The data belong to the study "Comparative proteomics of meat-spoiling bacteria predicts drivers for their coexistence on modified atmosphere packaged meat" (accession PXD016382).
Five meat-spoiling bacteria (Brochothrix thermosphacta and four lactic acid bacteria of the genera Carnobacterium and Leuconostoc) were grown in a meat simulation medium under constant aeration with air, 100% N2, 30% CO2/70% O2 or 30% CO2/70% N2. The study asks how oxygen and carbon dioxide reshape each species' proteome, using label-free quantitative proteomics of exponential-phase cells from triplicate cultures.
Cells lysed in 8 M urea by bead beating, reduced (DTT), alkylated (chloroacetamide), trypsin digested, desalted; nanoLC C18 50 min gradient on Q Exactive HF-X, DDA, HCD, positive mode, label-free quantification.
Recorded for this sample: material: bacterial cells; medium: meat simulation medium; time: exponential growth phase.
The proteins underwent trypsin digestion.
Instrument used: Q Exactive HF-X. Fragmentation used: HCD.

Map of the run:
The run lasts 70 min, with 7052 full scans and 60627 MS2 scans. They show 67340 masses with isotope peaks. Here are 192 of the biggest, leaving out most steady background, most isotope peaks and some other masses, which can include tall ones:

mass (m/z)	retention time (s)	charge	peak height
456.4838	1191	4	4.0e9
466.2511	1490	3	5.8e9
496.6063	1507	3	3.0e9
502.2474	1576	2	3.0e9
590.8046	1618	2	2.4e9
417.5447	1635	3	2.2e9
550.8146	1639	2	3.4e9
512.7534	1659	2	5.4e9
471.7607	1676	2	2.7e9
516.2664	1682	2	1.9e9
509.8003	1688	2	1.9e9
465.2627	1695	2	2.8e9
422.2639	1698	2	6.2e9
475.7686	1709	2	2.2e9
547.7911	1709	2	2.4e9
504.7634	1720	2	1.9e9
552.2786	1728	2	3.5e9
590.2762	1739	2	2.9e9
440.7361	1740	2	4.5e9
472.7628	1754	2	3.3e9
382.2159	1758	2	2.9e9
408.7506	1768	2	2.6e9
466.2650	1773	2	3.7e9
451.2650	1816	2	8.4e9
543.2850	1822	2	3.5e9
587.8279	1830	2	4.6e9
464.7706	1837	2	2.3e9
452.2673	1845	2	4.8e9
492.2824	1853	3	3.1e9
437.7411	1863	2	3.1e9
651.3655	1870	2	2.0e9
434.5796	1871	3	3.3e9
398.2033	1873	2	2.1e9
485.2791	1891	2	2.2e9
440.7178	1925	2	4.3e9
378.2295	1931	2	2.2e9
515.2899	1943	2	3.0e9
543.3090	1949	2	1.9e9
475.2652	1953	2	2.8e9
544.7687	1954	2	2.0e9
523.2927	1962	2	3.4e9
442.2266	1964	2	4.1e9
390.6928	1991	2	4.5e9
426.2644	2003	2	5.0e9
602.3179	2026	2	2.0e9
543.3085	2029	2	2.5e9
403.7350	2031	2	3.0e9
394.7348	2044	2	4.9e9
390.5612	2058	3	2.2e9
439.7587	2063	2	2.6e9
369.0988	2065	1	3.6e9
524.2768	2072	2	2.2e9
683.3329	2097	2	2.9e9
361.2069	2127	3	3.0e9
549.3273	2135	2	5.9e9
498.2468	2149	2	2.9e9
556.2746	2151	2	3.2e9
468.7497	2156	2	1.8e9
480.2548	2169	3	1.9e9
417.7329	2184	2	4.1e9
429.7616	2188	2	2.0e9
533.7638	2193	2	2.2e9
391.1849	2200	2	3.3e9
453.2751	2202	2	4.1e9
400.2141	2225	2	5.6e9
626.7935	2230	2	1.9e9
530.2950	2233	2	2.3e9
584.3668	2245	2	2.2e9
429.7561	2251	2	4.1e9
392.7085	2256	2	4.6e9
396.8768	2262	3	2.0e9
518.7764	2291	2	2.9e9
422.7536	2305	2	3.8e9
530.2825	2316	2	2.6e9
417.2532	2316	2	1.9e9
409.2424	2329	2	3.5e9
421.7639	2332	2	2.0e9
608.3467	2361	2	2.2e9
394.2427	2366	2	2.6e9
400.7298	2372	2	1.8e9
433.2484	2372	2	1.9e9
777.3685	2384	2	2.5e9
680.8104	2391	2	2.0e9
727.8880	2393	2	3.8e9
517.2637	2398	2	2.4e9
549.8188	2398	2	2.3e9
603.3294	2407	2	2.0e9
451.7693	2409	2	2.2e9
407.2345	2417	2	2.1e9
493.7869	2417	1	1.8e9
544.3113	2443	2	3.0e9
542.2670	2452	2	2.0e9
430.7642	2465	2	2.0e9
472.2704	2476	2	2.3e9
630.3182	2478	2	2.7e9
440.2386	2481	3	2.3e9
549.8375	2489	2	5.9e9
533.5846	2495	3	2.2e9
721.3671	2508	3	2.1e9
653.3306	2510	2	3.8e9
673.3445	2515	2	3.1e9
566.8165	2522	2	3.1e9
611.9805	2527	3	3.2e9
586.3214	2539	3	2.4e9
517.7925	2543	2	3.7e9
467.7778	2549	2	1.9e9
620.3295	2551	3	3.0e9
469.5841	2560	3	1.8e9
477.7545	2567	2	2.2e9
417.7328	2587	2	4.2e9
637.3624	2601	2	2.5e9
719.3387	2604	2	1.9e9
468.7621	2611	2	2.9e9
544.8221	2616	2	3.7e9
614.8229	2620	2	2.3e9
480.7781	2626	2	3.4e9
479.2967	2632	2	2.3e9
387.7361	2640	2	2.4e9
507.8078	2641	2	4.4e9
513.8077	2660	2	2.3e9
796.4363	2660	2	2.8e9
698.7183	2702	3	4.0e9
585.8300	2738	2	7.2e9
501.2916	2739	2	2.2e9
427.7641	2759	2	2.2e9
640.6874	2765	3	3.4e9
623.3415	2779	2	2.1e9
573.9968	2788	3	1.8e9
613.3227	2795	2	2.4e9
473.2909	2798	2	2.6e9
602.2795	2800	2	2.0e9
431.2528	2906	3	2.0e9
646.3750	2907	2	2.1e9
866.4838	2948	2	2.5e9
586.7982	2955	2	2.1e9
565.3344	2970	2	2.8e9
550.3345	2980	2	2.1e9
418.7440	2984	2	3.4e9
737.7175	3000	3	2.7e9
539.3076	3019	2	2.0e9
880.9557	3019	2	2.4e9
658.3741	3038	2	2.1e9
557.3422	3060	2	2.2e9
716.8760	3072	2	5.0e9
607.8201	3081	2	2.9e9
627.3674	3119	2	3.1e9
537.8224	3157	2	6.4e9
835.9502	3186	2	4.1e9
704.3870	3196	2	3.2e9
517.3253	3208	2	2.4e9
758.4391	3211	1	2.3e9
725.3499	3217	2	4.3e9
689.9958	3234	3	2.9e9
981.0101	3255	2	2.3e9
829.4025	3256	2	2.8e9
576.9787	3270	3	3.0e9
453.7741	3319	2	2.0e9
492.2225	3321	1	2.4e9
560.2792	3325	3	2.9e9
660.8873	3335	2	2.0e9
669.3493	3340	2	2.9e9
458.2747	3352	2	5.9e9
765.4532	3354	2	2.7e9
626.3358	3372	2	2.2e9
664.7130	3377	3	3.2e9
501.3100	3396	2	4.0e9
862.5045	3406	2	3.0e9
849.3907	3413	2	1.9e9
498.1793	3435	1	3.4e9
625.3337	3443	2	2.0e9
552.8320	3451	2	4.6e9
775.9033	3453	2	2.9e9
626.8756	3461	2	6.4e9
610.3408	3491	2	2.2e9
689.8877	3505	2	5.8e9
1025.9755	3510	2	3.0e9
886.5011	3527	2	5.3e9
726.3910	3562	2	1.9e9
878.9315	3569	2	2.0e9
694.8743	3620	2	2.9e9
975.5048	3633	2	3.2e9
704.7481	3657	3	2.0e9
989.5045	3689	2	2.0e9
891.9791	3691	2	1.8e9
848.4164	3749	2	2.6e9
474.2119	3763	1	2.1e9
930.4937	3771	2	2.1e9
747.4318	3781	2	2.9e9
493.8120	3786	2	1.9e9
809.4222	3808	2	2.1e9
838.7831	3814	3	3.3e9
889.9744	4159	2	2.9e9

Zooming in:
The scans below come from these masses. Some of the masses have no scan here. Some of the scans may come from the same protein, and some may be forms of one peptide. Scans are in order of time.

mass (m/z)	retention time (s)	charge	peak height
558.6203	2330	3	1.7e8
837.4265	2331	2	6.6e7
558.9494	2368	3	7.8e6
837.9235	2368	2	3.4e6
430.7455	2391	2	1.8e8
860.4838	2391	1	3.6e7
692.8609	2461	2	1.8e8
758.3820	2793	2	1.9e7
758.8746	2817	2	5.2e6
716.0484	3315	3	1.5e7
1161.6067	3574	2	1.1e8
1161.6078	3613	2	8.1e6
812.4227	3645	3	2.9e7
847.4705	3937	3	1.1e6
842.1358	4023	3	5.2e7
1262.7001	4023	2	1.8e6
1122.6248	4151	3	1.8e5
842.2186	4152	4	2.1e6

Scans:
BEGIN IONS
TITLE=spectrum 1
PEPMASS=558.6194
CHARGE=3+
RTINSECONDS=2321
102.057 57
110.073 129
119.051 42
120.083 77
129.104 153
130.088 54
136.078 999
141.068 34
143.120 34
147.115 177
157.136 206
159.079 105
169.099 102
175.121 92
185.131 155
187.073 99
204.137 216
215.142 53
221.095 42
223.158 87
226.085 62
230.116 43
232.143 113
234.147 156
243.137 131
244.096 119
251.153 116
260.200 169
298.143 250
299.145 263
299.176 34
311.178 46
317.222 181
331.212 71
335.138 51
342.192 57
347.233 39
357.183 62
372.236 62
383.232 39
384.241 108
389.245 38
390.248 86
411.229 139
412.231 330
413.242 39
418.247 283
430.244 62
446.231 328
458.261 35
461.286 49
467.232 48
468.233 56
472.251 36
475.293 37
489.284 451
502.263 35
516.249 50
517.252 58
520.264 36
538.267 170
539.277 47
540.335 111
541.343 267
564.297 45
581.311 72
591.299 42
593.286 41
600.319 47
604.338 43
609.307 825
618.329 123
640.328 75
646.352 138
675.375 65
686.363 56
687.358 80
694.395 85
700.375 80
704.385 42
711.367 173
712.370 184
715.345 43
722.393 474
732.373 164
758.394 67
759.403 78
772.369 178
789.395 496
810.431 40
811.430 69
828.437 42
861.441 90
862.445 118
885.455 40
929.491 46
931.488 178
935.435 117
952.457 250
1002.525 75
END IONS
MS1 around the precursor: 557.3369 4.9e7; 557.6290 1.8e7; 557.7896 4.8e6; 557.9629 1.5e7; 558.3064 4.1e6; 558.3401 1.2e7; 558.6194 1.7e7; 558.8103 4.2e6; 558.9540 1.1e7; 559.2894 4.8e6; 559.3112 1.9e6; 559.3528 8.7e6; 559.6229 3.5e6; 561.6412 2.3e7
Call: HIDTAAIYGNEASVGR
Reliability: 0.99
Peaks accounted for:
102.057  immonium E
110.073  immonium H
136.078  immonium Y
141.068  int. AS-18
157.136  int. AI-28
159.079  int. AS
175.121  y1
185.131  int. AI
221.095  int. YG
223.158  a2
226.085  int. NE-18
232.143  y2
244.096  int. NE
251.153  b2
331.212  y3
335.138  int. YGN
418.247  y4
467.232  b4
489.284  y5
520.264  b5-18
538.267  b5
581.311  a6
591.299  b6-18
593.286  b11^2
600.319  y6-18
609.307  b6
618.329  y6
694.395  a7
704.385  b7-18
715.345  y7-17
722.393  b7
732.373  y7
772.369  y8-17
789.395  y8
885.455  b8
935.435  y9-17
952.457  y9

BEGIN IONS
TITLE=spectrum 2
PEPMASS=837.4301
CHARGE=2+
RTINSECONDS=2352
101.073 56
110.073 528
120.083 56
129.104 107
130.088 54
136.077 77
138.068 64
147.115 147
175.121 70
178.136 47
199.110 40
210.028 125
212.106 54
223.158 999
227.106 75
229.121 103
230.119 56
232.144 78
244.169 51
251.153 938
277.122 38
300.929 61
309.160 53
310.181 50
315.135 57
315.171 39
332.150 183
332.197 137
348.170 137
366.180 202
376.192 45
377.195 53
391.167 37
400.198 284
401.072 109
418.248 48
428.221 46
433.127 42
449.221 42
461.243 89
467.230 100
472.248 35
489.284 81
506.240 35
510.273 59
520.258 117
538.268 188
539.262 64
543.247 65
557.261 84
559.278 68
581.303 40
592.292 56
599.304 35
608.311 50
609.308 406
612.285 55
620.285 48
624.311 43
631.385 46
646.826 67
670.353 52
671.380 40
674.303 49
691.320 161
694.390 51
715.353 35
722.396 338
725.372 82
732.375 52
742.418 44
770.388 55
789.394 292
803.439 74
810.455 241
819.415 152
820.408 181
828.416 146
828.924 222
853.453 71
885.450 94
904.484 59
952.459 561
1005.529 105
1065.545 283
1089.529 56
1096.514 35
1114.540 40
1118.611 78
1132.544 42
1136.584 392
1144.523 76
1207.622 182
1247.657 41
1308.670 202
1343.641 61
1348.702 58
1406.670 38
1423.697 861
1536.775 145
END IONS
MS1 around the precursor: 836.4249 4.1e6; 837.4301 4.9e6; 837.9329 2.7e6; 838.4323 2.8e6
Same neutral mass as scan 1, at another charge. Shared peaks include scan 1's b8, y1, y2, y4, y5, y7, y8 and y9.
Call: HIDTAAIYGNEASVGR
Reliability: 0.99
Peaks accounted for:
110.073  immonium H
136.077  immonium Y
175.121  y1
223.158  a2
229.121  int. ID
232.144  y2
251.153  b2
315.135  int. NEA
315.171  int. ASVG
348.170  b3-18
366.180  b3
418.248  y4
449.221  b4-18
467.230  b4
489.284  y5
510.273  a5
520.258  b5-18
538.268  b5
609.308  b6
715.353  y7-17
722.396  b7
732.375  y7
789.394  y8
828.416  parent-18^2
828.924  parent-18^2 M+1
885.450  b8
952.459  y9
1065.545  y10
1136.584  y11
1207.622  y12
1308.670  y13
1343.641  b13
1406.670  y14-17
1423.697  y14
1536.775  y15

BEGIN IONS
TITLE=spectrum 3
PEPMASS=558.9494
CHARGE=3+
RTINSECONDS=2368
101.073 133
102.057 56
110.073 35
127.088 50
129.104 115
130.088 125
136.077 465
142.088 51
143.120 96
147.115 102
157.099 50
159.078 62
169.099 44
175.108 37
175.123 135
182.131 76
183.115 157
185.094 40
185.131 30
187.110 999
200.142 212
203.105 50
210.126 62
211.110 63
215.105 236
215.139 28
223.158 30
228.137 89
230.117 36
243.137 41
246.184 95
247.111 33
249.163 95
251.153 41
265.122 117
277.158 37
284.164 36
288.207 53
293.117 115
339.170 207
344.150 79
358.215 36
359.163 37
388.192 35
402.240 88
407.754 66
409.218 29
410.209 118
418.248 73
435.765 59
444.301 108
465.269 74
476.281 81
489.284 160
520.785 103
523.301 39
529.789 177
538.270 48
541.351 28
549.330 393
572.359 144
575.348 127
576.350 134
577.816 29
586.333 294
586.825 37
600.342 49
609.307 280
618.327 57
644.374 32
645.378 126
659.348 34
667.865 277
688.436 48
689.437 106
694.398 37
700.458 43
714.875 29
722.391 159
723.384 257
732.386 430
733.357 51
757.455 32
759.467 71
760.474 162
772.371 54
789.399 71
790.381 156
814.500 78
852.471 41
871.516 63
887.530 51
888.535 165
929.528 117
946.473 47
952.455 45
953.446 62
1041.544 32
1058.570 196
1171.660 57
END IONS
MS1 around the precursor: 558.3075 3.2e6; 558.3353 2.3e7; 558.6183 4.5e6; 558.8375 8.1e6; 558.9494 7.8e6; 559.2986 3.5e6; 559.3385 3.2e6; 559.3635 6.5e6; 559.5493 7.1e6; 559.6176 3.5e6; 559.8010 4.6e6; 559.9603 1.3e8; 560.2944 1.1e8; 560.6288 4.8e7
Relative to scan 2, this peptide measures about 0.98 Da heavier. Recurring here: that scan's b2, b5, b6, b7, y1, y4 and y5. Moved by the same mass: that scan's y7 to 733.357, y8 to 790.381, y9 to 953.446.
Call: HIDTAAIYGN(deam)EASVGR
Reliability: 0.98
Peaks accounted for:
102.057  immonium E
110.073  immonium H
136.077  immonium Y
175.123  y1
223.158  a2
251.153  b2
418.248  y4
489.284  y5
538.270  b5
609.307  b6
618.327  y6
694.398  a7
722.391  b7
733.357  y7
772.371  y8-18
790.381  y8
953.446  y9

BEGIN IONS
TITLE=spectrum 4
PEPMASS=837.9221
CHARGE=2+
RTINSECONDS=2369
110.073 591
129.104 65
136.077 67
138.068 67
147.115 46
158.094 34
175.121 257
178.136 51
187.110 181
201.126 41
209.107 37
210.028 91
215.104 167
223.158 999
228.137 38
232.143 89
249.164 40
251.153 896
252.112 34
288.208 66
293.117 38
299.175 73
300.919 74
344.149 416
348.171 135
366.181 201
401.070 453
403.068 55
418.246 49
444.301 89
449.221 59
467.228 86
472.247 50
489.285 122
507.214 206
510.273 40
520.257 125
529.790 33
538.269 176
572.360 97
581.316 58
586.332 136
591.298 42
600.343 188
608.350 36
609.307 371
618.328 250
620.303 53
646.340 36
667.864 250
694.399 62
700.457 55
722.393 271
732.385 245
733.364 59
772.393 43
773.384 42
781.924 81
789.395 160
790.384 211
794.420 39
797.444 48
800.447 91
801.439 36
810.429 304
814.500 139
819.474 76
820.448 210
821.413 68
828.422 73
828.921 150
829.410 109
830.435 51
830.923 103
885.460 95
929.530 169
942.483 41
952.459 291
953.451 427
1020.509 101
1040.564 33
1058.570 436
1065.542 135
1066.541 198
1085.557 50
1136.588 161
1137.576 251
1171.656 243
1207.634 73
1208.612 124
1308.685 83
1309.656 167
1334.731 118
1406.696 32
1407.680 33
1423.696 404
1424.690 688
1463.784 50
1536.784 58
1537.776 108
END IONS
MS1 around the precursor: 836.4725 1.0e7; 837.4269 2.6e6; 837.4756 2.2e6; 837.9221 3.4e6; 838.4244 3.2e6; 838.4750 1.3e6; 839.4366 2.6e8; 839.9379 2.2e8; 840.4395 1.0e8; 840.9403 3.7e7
The same neutral mass as scan 3, at another charge and at about the same time. The peaks in common include that scan's b7, y1, y4, y5, y6, y7, y8 and y9.
Call: HIDTAAIYGN(deam)EASVGR
Reliability: 0.95
Peaks accounted for:
110.073  immonium H
136.077  immonium Y
158.094  y1-17
175.121  y1
187.110  int. SV
223.158  a2
232.143  y2
251.153  b2
348.171  b3-18
366.181  b3
418.246  y4
449.221  b4-18
467.228  b4
489.285  y5
510.273  a5
520.257  b5-18
538.269  b5
581.316  a6
591.298  b6-18
609.307  b6
618.328  y6
694.399  a7
722.393  b7
733.364  y7
790.384  y8
828.921  parent-18^2
829.410  parent-17^2
885.460  b8
942.483  b9
953.451  y9
1066.541  y10
1137.576  y11
1208.612  y12
1309.656  y13
1424.690  y14
1537.776  y15

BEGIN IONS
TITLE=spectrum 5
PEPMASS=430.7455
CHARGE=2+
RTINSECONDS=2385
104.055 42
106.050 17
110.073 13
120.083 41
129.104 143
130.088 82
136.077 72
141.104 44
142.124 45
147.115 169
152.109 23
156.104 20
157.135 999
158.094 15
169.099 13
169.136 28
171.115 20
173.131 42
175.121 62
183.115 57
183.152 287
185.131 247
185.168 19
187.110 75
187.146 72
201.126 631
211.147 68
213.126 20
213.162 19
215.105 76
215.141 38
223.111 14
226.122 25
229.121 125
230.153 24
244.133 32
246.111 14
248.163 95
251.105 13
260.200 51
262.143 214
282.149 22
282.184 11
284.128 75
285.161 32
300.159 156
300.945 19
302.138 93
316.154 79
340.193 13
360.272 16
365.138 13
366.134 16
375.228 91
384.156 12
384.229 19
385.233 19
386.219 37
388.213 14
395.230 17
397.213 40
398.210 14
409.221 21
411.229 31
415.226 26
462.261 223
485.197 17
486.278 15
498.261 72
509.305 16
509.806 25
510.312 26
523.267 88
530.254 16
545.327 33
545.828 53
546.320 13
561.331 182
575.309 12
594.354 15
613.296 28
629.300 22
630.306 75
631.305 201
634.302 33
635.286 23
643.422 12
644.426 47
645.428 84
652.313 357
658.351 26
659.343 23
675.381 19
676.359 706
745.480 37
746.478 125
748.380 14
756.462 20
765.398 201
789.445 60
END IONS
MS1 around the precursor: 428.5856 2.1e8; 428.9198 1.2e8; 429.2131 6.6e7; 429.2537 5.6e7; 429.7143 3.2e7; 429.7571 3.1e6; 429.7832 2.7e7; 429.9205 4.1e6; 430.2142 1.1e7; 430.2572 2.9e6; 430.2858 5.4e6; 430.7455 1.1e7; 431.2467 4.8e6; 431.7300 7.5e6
Call: ALDVSLDK
Reliability: 0.99
Peaks accounted for:
129.104  y1-18
130.088  y1-17
147.115  y1
157.135  a2
169.099  int. VS-18
173.131  int. SL-28
183.115  int. SL-18
185.131  b2
187.110  int. VS
201.126  int. SL
215.105  int. DV
229.121  int. LD
244.133  y2-18
262.143  y2
282.149  b3-18
284.128  int. DVS-18
300.159  b3
302.138  int. DVS
316.154  int. SLD
375.228  y3
386.219  y7-18^2
395.230  y7^2
415.226  int. LDVS
462.261  y4
561.331  y5
658.351  y6-18
676.359  y6
789.445  y7

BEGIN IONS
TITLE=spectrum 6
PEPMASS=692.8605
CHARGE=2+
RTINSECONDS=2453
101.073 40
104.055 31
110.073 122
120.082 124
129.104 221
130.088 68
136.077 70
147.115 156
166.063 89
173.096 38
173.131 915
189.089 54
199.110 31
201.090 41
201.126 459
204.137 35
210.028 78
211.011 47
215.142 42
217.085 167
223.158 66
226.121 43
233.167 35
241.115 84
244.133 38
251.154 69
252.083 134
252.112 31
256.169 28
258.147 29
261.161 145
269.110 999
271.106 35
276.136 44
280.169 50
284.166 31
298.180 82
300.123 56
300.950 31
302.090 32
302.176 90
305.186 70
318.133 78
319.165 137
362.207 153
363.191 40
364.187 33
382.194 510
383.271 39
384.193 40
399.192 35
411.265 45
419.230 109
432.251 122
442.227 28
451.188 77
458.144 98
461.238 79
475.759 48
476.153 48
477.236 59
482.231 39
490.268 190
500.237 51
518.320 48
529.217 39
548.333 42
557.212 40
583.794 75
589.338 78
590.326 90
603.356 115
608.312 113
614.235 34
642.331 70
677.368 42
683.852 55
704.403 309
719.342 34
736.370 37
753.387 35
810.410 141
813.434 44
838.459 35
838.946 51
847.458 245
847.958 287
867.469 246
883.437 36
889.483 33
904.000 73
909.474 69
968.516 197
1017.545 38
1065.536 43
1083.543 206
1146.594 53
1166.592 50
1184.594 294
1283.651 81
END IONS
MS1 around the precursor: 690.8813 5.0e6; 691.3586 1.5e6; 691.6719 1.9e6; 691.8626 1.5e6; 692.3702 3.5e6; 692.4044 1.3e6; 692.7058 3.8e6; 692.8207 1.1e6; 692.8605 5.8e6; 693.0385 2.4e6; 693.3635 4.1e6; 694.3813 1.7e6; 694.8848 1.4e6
Call: SLTDTYTLANGTK
Reliability: 0.99
Peaks accounted for:
129.104  y1-18
130.088  y1-17
136.077  immonium Y
147.115  y1
173.131  a2
201.126  b2
284.166  b3-18
300.123  int. TDT-18
302.176  b3
305.186  y3
318.133  int. TDT
399.192  b4-18
419.230  y4
475.759  y9-18^2
490.268  y5
500.237  b5-18
583.794  y11-18^2
603.356  y6
683.852  parent-18^2
704.403  y7
867.469  y8
968.516  y9
1065.536  y10-18
1083.543  y10
1166.592  y11-18
1184.594  y11

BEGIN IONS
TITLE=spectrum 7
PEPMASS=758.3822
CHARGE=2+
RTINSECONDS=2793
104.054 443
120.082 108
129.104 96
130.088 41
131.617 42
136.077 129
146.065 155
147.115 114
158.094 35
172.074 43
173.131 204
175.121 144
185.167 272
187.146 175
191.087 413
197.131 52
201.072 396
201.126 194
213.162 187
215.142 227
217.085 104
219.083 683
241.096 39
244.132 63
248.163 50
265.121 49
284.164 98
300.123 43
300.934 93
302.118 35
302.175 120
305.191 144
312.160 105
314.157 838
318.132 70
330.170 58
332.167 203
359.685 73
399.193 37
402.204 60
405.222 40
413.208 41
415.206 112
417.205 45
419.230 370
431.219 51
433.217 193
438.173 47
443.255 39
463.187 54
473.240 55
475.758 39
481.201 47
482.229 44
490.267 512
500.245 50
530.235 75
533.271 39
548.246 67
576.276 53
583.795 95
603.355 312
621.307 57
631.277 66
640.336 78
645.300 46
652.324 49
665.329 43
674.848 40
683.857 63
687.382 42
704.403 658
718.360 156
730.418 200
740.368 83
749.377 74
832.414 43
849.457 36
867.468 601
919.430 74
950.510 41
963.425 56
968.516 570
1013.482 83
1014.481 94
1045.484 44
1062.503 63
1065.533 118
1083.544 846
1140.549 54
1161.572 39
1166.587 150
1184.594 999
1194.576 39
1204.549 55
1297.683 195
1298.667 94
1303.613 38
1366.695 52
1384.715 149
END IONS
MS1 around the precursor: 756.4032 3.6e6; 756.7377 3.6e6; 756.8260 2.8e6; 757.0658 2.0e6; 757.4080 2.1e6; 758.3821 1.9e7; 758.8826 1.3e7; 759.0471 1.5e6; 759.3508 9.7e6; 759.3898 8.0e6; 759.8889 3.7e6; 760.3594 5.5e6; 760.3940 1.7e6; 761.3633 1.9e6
Relative to scan 6, this peptide measures about 131.04 Da heavier. Recurring here: that scan's y4, y5, y6, y7, y8, y9, y10 and y11. Moved by the same mass: that scan's b2 to 332.167 (b3 here), b3 to 433.217 (b4 here).
Call: MSLTDTYTLANGTK
Reliability: 0.99
Peaks accounted for:
104.054  immonium M
129.104  y1-18
130.088  y1-17
136.077  immonium Y
147.115  y1
172.074  int. NG
173.131  int. SL-28
187.146  int. LT-28
191.087  a2
197.131  int. LT-18
201.072  b2-18
201.126  int. SL
215.142  int. LT
217.085  int. TD
219.083  b2
248.163  y2
265.121  int. TY
284.164  int. SLT-18
300.123  int. TDT-18
302.175  int. SLT
312.160  int. LTD-18
314.157  b3-18
318.132  int. TDT
330.170  int. LTD
332.167  b3
402.204  y4-17
405.222  a4
415.206  b4-18
417.205  int. SLTD
419.230  y4
431.219  int. LTDT
433.217  b4
473.240  y5-17
475.758  y9-18^2
481.201  int. TDTY
490.267  y5
530.235  b5-18
533.271  y10-18^2
548.246  b5
583.795  y11-18^2
603.355  y6
631.277  b6-18
640.336  y12-18^2
683.857  y13-18^2
687.382  y7-17
704.403  y7
749.377  parent-18^2
849.457  y8-18
867.468  y8
950.510  y9-18
968.516  y9
1065.533  y10-18
1083.544  y10
1166.587  y11-18
1184.594  y11
1297.683  y12
1366.695  y13-18
1384.715  y13

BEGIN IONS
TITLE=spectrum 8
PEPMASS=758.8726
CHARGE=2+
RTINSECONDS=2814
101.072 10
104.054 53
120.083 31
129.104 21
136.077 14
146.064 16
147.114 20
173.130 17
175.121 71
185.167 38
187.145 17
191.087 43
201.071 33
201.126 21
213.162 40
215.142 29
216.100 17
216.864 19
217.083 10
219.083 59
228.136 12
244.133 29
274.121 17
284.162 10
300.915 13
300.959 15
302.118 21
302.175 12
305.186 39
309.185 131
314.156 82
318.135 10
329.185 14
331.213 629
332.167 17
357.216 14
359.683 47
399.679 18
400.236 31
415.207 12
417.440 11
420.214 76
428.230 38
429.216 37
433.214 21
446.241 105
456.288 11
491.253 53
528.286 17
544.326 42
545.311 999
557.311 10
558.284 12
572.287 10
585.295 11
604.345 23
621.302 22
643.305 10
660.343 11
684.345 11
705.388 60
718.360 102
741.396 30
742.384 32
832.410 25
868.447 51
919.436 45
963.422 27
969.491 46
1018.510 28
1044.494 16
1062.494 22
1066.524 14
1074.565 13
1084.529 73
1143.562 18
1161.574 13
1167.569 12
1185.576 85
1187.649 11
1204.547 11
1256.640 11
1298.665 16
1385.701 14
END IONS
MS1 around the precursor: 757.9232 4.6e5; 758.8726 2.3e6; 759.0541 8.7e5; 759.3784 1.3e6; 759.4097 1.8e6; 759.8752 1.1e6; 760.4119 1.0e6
Against scan 7, the neutral mass is about 0.98 Da heavier. Shared peaks include that scan's b2, b3, b4 and y1. Moved by the same mass: scan 7's y4 to 420.214, y5 to 491.253, y6 to 604.345, y7 to 705.388, y8 to 868.447.
Call: MSLTDTYTLAN(deam)GTK
Reliability: 0.99
Peaks accounted for:
104.054  immonium M
129.104  y1-18
136.077  immonium Y
147.114  y1
191.087  a2
201.071  b2-18
219.083  b2
284.162  int. SLT-18
302.175  int. SLT
305.186  y3
314.156  b3-18
318.135  int. TDT
332.167  b3
415.207  b4-18
420.214  y4
433.214  b4
491.253  y5
604.345  y6
684.345  y13-18^2
705.388  y7
868.447  y8
969.491  y9
1066.524  y10-18
1084.529  y10
1167.569  y11-18
1185.576  y11
1298.665  y12
1385.701  y13

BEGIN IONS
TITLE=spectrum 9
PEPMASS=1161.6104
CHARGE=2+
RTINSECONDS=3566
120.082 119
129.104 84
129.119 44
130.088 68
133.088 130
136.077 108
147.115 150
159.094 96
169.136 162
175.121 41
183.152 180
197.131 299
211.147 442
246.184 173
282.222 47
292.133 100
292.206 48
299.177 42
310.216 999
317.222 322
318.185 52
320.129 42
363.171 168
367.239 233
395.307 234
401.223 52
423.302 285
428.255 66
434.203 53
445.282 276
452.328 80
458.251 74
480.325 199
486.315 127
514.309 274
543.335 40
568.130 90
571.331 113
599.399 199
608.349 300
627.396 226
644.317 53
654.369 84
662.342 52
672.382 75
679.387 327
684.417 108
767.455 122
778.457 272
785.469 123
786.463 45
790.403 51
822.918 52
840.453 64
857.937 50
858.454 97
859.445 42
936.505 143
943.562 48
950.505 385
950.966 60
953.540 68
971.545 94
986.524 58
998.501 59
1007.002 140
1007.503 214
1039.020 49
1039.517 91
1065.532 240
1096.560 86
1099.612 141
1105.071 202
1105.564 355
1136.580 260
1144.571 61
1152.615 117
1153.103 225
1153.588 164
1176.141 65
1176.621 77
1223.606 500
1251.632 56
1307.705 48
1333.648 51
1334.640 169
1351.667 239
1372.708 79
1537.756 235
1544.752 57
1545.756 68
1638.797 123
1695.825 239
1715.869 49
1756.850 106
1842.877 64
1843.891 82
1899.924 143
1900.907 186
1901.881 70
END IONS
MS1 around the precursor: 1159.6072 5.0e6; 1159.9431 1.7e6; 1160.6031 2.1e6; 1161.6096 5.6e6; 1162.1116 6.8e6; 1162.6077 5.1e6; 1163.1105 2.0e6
Call: IPVLGFGTWQSADGDVAYQAVK
Reliability: 0.99
Peaks accounted for:
120.082  immonium F
129.104  y1-18
130.088  y1-17
136.077  immonium Y
147.115  y1
159.094  immonium W
169.136  int. PV-28
183.152  a2
197.131  int. PV
211.147  b2
246.184  y2
282.222  a3
292.133  int. YQ
292.206  b3-18
299.177  int. QAV
310.216  b3
317.222  y3
318.185  int. LGF
363.171  int. AYQ
367.239  int. PVLG
395.307  a4
423.302  b4
428.255  y4-17
445.282  y4
452.328  a5
480.325  b5
514.309  int. PVLGF
571.331  int. PVLGFG
599.399  a6
608.349  y5
627.396  b6
679.387  y6
684.417  b7
767.455  b8-18
778.457  y7
785.469  b8
950.505  y9
953.540  b9-18
971.545  b9
1007.002  y19^2
1007.503  y19^2 M+1
1065.532  y10
1096.560  y21-17^2
1099.612  b10
1105.071  y21^2
1105.564  y21^2 M+1
1136.580  y11
1153.103  parent-17^2
1223.606  y12
1333.648  y13-18
1334.640  y13-17
1351.667  y13
1372.708  b13
1537.756  y14
1544.752  b15
1545.756  b15 M+1
1638.797  y15
1695.825  y16
1842.877  y17
1843.891  y17 M+1
1899.924  y18

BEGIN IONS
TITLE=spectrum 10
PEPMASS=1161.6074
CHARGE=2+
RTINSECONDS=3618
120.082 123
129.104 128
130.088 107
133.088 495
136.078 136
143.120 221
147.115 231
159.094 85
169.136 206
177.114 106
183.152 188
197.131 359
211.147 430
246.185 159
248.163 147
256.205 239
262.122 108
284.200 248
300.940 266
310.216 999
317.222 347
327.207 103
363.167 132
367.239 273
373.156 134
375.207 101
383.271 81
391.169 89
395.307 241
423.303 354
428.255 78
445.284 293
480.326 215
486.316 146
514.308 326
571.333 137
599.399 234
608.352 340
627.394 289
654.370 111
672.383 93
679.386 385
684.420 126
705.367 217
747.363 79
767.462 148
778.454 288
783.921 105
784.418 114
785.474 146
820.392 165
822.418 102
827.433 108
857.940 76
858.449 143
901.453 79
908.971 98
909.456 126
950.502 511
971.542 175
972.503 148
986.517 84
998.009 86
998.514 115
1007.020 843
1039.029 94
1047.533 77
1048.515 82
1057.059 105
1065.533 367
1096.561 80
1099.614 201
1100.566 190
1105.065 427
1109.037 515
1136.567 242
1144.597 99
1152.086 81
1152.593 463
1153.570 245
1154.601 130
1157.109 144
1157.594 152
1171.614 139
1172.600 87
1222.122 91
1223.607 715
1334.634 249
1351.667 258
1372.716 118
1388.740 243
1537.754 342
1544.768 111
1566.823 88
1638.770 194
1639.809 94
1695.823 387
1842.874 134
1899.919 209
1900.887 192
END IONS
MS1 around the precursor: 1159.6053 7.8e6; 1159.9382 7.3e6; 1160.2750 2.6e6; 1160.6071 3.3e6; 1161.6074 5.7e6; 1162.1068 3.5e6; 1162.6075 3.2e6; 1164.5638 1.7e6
The same precursor as scan 9. Shared peaks include scan 9's y13, y14, y15, y16, y17, y18, y19^2 and y21^2.
Call: IPVLGFGTWQSADGDVAYQAVK
Reliability: 0.99
Peaks accounted for:
120.082  immonium F
129.104  y1-18
130.088  y1-17
136.078  immonium Y
147.115  y1
159.094  immonium W
169.136  int. PV-28
183.152  a2
197.131  int. PV
211.147  b2
246.185  y2
262.122  int. GFG
310.216  b3
317.222  y3
367.239  int. PVLG
375.207  int. LGFG
395.307  a4
423.303  b4
428.255  y4-17
445.284  y4
480.326  b5
514.308  int. PVLGF
571.333  int. PVLGFG
599.399  a6
608.352  y5
627.394  b6
679.386  y6
684.420  b7
767.462  b8-18
778.454  y7
785.474  b8
950.502  y9
971.542  b9
998.009  y19-18^2
998.514  y19-18^2 M+1
1007.020  y19^2
1047.533  y20-18^2
1048.515  y10-17
1065.533  y10
1096.561  y21-17^2
1099.614  b10
1105.065  y21^2
1136.567  y11
1152.593  parent-18^2
1223.607  y12
1334.634  y13-17
1351.667  y13
1372.716  b13
1537.754  y14
1544.768  b15
1638.770  y15
1695.823  y16
1842.874  y17
1899.919  y18

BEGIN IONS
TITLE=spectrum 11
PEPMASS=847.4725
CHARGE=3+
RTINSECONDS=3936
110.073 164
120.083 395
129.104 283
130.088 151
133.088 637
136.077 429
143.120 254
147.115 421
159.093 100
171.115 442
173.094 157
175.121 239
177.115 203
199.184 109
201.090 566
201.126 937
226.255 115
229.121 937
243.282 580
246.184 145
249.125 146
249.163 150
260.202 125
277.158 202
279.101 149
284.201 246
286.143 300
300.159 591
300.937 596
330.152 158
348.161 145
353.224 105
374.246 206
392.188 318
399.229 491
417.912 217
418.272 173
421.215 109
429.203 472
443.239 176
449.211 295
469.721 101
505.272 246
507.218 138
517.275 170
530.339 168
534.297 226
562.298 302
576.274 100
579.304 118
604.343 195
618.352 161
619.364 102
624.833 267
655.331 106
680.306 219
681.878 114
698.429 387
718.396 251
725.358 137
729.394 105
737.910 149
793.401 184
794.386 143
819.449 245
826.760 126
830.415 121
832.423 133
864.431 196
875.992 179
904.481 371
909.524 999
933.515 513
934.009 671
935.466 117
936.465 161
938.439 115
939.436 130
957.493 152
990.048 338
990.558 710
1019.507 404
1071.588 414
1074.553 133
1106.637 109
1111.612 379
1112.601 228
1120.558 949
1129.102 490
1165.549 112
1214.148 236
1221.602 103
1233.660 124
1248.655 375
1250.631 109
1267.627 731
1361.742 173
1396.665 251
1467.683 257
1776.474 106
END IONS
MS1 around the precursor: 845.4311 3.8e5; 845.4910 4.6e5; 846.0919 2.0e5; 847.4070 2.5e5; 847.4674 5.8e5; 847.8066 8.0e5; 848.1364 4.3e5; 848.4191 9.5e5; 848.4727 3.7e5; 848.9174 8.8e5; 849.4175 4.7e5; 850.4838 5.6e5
Call: LGLDYLDLYLIHW(ox)PNPAGVQVK
Reliability: 0.75
Peaks accounted for:
110.073  immonium H
129.104  y1-18
130.088  y1-17
136.077  immonium Y
143.120  a2
147.115  y1
159.093  immonium W
171.115  b2
246.184  y2
284.201  b3
286.143  int. GLD
374.246  y3
392.188  int. LDY
399.229  b4
449.211  int. GLDY
505.272  int. LDYL
507.218  int. DYLD
530.339  y5
534.297  a5
562.298  b5
624.833  y11^2
698.429  y7
729.394  y13-17^2
737.910  y13^2
819.449  y14^2
875.992  y15^2
909.524  y9
933.515  y16^2
934.009  y16^2 M+1
990.048  y17^2
990.558  y17^2 M+1
1071.588  y18^2
1111.612  y10
1129.102  y19^2
1214.148  y21^2
1248.655  y11
1361.742  y12

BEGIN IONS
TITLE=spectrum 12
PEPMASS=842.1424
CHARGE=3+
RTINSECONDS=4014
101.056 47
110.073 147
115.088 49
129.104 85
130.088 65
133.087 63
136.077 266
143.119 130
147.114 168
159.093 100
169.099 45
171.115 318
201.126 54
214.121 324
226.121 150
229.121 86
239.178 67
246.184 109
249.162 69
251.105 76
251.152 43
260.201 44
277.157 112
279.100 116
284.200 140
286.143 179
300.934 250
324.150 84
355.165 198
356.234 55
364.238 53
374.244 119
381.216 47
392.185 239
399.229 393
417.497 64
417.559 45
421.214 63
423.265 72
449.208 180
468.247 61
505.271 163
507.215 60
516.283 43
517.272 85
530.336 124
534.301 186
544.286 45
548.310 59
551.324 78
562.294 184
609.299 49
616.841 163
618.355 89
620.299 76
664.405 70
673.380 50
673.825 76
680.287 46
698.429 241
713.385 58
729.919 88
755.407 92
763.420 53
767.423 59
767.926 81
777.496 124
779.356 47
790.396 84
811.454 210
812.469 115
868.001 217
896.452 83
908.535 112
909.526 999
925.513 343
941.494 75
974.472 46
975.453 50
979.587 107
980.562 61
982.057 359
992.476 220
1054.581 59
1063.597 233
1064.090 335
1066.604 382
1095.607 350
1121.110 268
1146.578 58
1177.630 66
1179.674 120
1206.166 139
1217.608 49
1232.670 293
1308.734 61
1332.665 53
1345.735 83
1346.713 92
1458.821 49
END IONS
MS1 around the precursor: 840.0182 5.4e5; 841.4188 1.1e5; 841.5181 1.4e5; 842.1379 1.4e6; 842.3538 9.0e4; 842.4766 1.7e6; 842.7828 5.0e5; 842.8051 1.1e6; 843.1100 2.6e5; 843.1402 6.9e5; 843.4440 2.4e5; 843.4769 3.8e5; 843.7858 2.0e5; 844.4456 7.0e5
Call: LGLDYLDLYLIHWPNPAGVQVK
Reliability: 0.90
Peaks accounted for:
110.073  immonium H
129.104  y1-18
130.088  y1-17
136.077  immonium Y
143.119  a2
147.114  y1
159.093  immonium W
169.099  int. PA
171.115  b2
201.126  int. LD-28
226.121  int. PAG
229.121  int. LD
246.184  y2
249.162  int. YL-28
251.105  int. DY-28
251.152  int. IH
277.157  int. YL
279.100  int. DY
284.200  b3
286.143  int. GLD
324.150  int. HW
356.234  y3-18
364.238  int. LIH
374.244  y3
381.216  b4-18
392.185  int. LDY
399.229  b4
449.208  int. GLDY
505.271  int. LDYL
507.215  int. DYLD
530.336  y5
534.301  a5
544.286  b5-18
548.310  y10^2
562.294  b5
616.841  y11^2
673.380  y12^2
698.429  y7
729.919  y13^2
811.454  y14^2
812.469  y8
868.001  y15^2
909.526  y9
925.513  y16^2
982.057  y17^2
1054.581  y18-18^2
1063.597  y18^2
1064.090  y18^2 M+1
1095.607  y10
1121.110  y19^2
1206.166  y21^2
1232.670  y11

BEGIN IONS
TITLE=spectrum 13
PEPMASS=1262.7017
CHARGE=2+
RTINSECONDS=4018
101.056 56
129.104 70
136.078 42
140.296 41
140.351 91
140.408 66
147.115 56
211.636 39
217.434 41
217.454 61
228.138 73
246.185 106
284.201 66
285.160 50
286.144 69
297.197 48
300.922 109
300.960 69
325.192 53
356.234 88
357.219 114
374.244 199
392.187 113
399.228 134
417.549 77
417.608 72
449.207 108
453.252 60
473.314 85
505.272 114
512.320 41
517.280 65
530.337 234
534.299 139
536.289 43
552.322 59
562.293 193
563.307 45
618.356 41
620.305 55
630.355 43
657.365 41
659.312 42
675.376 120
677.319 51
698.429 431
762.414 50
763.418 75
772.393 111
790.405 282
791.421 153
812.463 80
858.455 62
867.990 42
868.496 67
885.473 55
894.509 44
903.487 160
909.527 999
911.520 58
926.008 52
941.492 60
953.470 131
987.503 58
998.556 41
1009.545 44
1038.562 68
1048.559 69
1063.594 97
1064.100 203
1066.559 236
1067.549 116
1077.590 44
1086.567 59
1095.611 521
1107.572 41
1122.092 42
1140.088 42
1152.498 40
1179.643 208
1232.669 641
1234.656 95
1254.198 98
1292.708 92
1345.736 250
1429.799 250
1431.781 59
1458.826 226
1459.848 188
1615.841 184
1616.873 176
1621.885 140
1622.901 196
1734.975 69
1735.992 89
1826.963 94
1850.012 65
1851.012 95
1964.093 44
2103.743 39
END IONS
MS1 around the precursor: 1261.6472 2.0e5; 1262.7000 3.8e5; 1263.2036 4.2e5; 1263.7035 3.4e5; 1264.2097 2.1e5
Same neutral mass as scan 12, in a different charge state and at about the same time. Shared peaks include that scan's y5, y7, y8, y9, y10, y11, y15^2 and y18^2.
Call: LGLDYLDLYLIHWPNPAGVQVK
Reliability: 0.99
Peaks accounted for:
129.104  y1-18
136.078  immonium Y
147.115  y1
228.138  int. VQ
246.185  y2
284.201  b3
285.160  int. GVQ
286.144  int. GLD
325.192  int. PAGV
356.234  y3-18
357.219  y3-17
374.244  y3
392.187  int. LDY
399.228  b4
449.207  int. GLDY
453.252  int. PAGVQ
473.314  y4
505.272  int. LDYL
530.337  y5
534.299  a5
536.289  int. PNPAGV
552.322  int. PAGVQV
562.293  b5
657.365  b6-18
675.376  b6
698.429  y7
762.414  a7
772.393  b7-18
790.405  b7
812.463  y8
867.990  y15^2
868.496  y15^2 M+1
885.473  b8-18
903.487  b8
909.527  y9
1038.562  a9
1048.559  b9-18
1063.594  y18^2
1064.100  y18^2 M+1
1066.559  b9
1067.549  b19-17^2
1095.611  y10
1140.088  b20^2
1179.643  b10
1232.669  y11
1254.198  parent-17^2
1292.708  b11
1345.736  y12
1429.799  b12
1458.826  y13
1615.841  b13
1621.885  y14
1622.901  y14 M+1
1734.975  y15
1735.992  y15 M+1
1826.963  b15
1850.012  y16
1851.012  y16 M+1

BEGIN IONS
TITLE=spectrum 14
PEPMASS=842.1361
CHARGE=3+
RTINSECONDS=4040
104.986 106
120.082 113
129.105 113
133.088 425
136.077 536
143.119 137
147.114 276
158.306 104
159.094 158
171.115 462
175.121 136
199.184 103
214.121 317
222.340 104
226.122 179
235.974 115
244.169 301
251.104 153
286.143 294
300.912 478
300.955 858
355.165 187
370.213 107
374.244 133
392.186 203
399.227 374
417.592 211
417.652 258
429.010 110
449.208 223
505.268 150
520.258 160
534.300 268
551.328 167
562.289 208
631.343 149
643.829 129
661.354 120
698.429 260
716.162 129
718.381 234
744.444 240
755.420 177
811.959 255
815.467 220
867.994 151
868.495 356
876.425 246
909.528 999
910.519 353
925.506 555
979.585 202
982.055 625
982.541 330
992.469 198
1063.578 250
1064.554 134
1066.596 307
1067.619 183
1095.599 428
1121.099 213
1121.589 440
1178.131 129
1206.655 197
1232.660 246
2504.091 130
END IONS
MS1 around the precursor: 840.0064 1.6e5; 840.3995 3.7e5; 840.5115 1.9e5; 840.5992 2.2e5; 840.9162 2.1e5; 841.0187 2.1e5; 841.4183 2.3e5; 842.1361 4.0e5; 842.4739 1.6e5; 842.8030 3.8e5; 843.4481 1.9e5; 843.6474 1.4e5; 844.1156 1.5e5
Same neutral mass as scan 13, in a different charge state and at about the same time. Recurring here: scan 13's y1, y3, y7, y9, y10, y11, y15^2 and y18^2.
Call: LGLDYLDLYLIHWPNPAGVQVK
Reliability: 0.99
Peaks accounted for:
129.105  y1-18
136.077  immonium Y
143.119  a2
147.114  y1
159.094  immonium W
171.115  b2
226.122  int. PAG
286.143  int. GLD
374.244  y3
392.186  int. LDY
399.227  b4
449.208  int. GLDY
505.268  int. LDYL
534.300  a5
562.289  b5
698.429  y7
867.994  y15^2
909.528  y9
925.506  y16^2
982.055  y17^2
1063.578  y18^2
1095.599  y10
1121.099  y19^2
1232.660  y11

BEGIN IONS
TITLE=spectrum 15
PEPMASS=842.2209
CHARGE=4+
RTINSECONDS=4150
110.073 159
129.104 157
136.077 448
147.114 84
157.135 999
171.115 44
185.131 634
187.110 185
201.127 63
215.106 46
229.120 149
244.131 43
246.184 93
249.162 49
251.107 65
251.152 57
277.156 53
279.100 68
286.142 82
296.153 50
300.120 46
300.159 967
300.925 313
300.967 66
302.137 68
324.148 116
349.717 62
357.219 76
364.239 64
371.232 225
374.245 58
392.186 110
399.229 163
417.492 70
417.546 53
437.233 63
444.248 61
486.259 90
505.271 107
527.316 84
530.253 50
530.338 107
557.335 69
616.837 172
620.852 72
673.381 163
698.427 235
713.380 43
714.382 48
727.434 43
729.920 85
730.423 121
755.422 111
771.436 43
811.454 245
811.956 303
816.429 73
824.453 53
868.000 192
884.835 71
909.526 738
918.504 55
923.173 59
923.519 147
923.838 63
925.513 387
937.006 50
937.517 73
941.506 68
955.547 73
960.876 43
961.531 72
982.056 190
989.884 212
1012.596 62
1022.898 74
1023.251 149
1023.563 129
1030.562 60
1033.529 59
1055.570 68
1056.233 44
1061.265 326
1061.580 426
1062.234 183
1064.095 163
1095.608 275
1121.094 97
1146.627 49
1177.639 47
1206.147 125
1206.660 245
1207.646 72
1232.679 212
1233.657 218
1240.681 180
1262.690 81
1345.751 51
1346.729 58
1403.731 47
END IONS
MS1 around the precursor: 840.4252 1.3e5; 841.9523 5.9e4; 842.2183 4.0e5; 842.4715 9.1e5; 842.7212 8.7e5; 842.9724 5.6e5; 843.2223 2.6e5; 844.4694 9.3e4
Relative to scan 12, the neutral mass is about 841.45 Da heavier. Recurring here: that scan's y12^2, y13^2, y14^2, y15^2, y16^2, y17^2, y19^2 and y21^2. Shifted by that mass: scan 12's b4 to 1240.681 (b12 here).
Call: ALDVSLDKLGLDYLDLYLIHWPNPAGVQVK
Reliability: 0.99
Peaks accounted for:
110.073  immonium H
129.104  y1-18
136.077  immonium Y
147.114  y1
157.135  a2
171.115  int. LG
185.131  b2
187.110  int. VS
201.127  int. SL
215.106  int. DV
229.120  int. LD
244.131  int. DK
246.184  y2
249.162  int. YL-28
251.107  int. DY-28
251.152  int. IH
277.156  int. YL
279.100  int. DY
286.142  int. GLD
296.153  int. HW-28
300.159  b3
302.137  int. DVS
324.148  int. HW
349.717  y7^2
357.219  y3-17
364.239  int. LIH
371.232  a4
374.245  y3
392.186  int. LDY
399.229  b4
437.233  int. IHW
444.248  int. SLDK
486.259  b5
505.271  int. LDYL
530.338  y5
616.837  y11^2
620.852  b12^2
673.381  y12^2
698.427  y7
714.382  b7
729.920  y13^2
730.423  y13^2 M+1
811.454  y14^2
811.956  y14^2 M+1
816.429  b15^2
824.453  b8-18
868.000  y15^2
884.835  y23^3
909.526  y9
923.173  y24^3
925.513  y16^2
955.547  b9
960.876  y25^3
982.056  y17^2
989.884  y26^3
1022.898  y27^3
1061.265  y28^3
1095.608  y10
1121.094  y19^2
1177.639  y20^2
1206.147  y21^2
1232.679  y11
1240.681  b12
1262.690  y22^2
1345.751  y12

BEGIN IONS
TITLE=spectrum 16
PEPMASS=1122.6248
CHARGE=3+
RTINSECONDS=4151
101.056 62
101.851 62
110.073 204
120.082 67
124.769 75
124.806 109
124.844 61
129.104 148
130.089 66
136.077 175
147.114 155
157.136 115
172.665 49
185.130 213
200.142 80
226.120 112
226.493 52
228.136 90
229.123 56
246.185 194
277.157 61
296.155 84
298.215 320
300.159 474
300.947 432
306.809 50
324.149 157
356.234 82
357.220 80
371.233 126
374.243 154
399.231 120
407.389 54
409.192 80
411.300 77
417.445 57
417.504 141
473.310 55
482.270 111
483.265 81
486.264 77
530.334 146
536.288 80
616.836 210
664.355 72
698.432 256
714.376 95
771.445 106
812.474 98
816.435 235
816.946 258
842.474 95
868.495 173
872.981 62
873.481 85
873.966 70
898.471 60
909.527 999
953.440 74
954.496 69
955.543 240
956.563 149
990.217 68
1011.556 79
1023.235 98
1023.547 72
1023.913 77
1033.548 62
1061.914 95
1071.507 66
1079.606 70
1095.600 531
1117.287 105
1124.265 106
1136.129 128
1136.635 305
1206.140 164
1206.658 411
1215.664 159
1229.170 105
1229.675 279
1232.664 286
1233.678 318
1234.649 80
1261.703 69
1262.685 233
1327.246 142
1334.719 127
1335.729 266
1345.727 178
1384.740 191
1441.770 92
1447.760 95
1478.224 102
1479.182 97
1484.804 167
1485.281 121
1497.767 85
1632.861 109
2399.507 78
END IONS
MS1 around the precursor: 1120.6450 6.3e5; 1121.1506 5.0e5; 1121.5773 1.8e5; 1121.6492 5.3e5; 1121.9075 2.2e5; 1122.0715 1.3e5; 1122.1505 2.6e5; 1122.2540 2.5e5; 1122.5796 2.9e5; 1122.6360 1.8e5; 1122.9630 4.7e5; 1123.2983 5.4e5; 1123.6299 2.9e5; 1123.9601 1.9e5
Same neutral mass as scan 15, at another charge and at about the same time. Recurring here: scan 15's y7, y9, y10, y11, y11^2, y12, y21^2 and y22^2.
Call: ALDVSLDKLGLDYLDLYLIHWPNPAGVQVK
Reliability: 0.99
Peaks accounted for:
110.073  immonium H
129.104  y1-18
130.089  y1-17
136.077  immonium Y
147.114  y1
157.136  a2
185.130  b2
200.142  int. VQ-28
226.120  int. PAG
228.136  int. VQ
229.123  int. LD
246.185  y2
277.157  int. YL
296.155  int. HW-28
300.159  b3
324.149  int. HW
356.234  y3-18
357.220  y3-17
371.233  a4
374.243  y3
399.231  b4
473.310  y4
486.264  b5
530.334  y5
536.288  int. PNPAGV
616.836  y11^2
698.432  y7
714.376  b7
812.474  y8
816.435  b15^2
842.474  b8
872.981  b16^2
873.481  b16^2 M+1
909.527  y9
954.496  b17^2
955.543  b9
1095.600  y10
1136.129  b20^2
1136.635  b20^2 M+1
1206.140  y21^2
1215.664  y11-17
1229.170  b21^2
1229.675  b21^2 M+1
1232.664  y11
1262.685  y22^2
1334.719  b23^2
1345.727  y12

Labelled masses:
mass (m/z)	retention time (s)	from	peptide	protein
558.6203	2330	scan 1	HIDTAAIYGNEASVGR	Aldo/keto reductase (A0AB35FZR9)
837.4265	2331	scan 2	HIDTAAIYGNEASVGR	Aldo/keto reductase (A0AB35FZR9)
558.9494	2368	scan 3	HIDTAAIYGN(deam)EASVGR	Aldo/keto reductase (A0AB35FZR9)
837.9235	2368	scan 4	HIDTAAIYGN(deam)EASVGR	Aldo/keto reductase (A0AB35FZR9)
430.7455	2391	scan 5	ALDVSLDK	Aldo/keto reductase (A0AB35FZR9)
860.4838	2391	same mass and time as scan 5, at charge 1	ALDVSLDK	Aldo/keto reductase (A0AB35FZR9)
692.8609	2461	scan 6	SLTDTYTLANGTK	a variant or close relative of Aldo/keto reductase (A0AB35FZR9)
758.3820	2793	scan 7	MSLTDTYTLANGTK	a variant or close relative of Aldo/keto reductase (A0AB35FZR9)
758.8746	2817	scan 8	MSLTDTYTLAN(deam)GTK	a variant or close relative of Aldo/keto reductase (A0AB35FZR9)
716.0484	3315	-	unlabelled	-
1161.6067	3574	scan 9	IPVLGFGTWQSADGDVAYQAVK	Aldo/keto reductase (A0AB35FZR9)
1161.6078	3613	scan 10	IPVLGFGTWQSADGDVAYQAVK	Aldo/keto reductase (A0AB35FZR9)
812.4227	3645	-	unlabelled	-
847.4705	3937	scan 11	LGLDYLDLYLIHW(ox)PNPAGVQVK (uncertain)	Aldo/keto reductase (A0AB35FZR9), if the peptide is right
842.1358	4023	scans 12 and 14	LGLDYLDLYLIHWPNPAGVQVK	Aldo/keto reductase (A0AB35FZR9)
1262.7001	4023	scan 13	LGLDYLDLYLIHWPNPAGVQVK	Aldo/keto reductase (A0AB35FZR9)
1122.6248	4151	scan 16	ALDVSLDKLGLDYLDLYLIHWPNPAGVQVK	Aldo/keto reductase (A0AB35FZR9)
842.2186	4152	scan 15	ALDVSLDKLGLDYLDLYLIHWPNPAGVQVK	Aldo/keto reductase (A0AB35FZR9)

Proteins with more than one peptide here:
- Scans 1, 2, 3, 4, 5, 6, 7, 8, 9, 10, 12, 13, 14, 15 and 16: 7 peptides of Aldo/keto reductase (KII88_05020, A0AB35FZR9) or of its close relatives. Scan 11 may belong here too.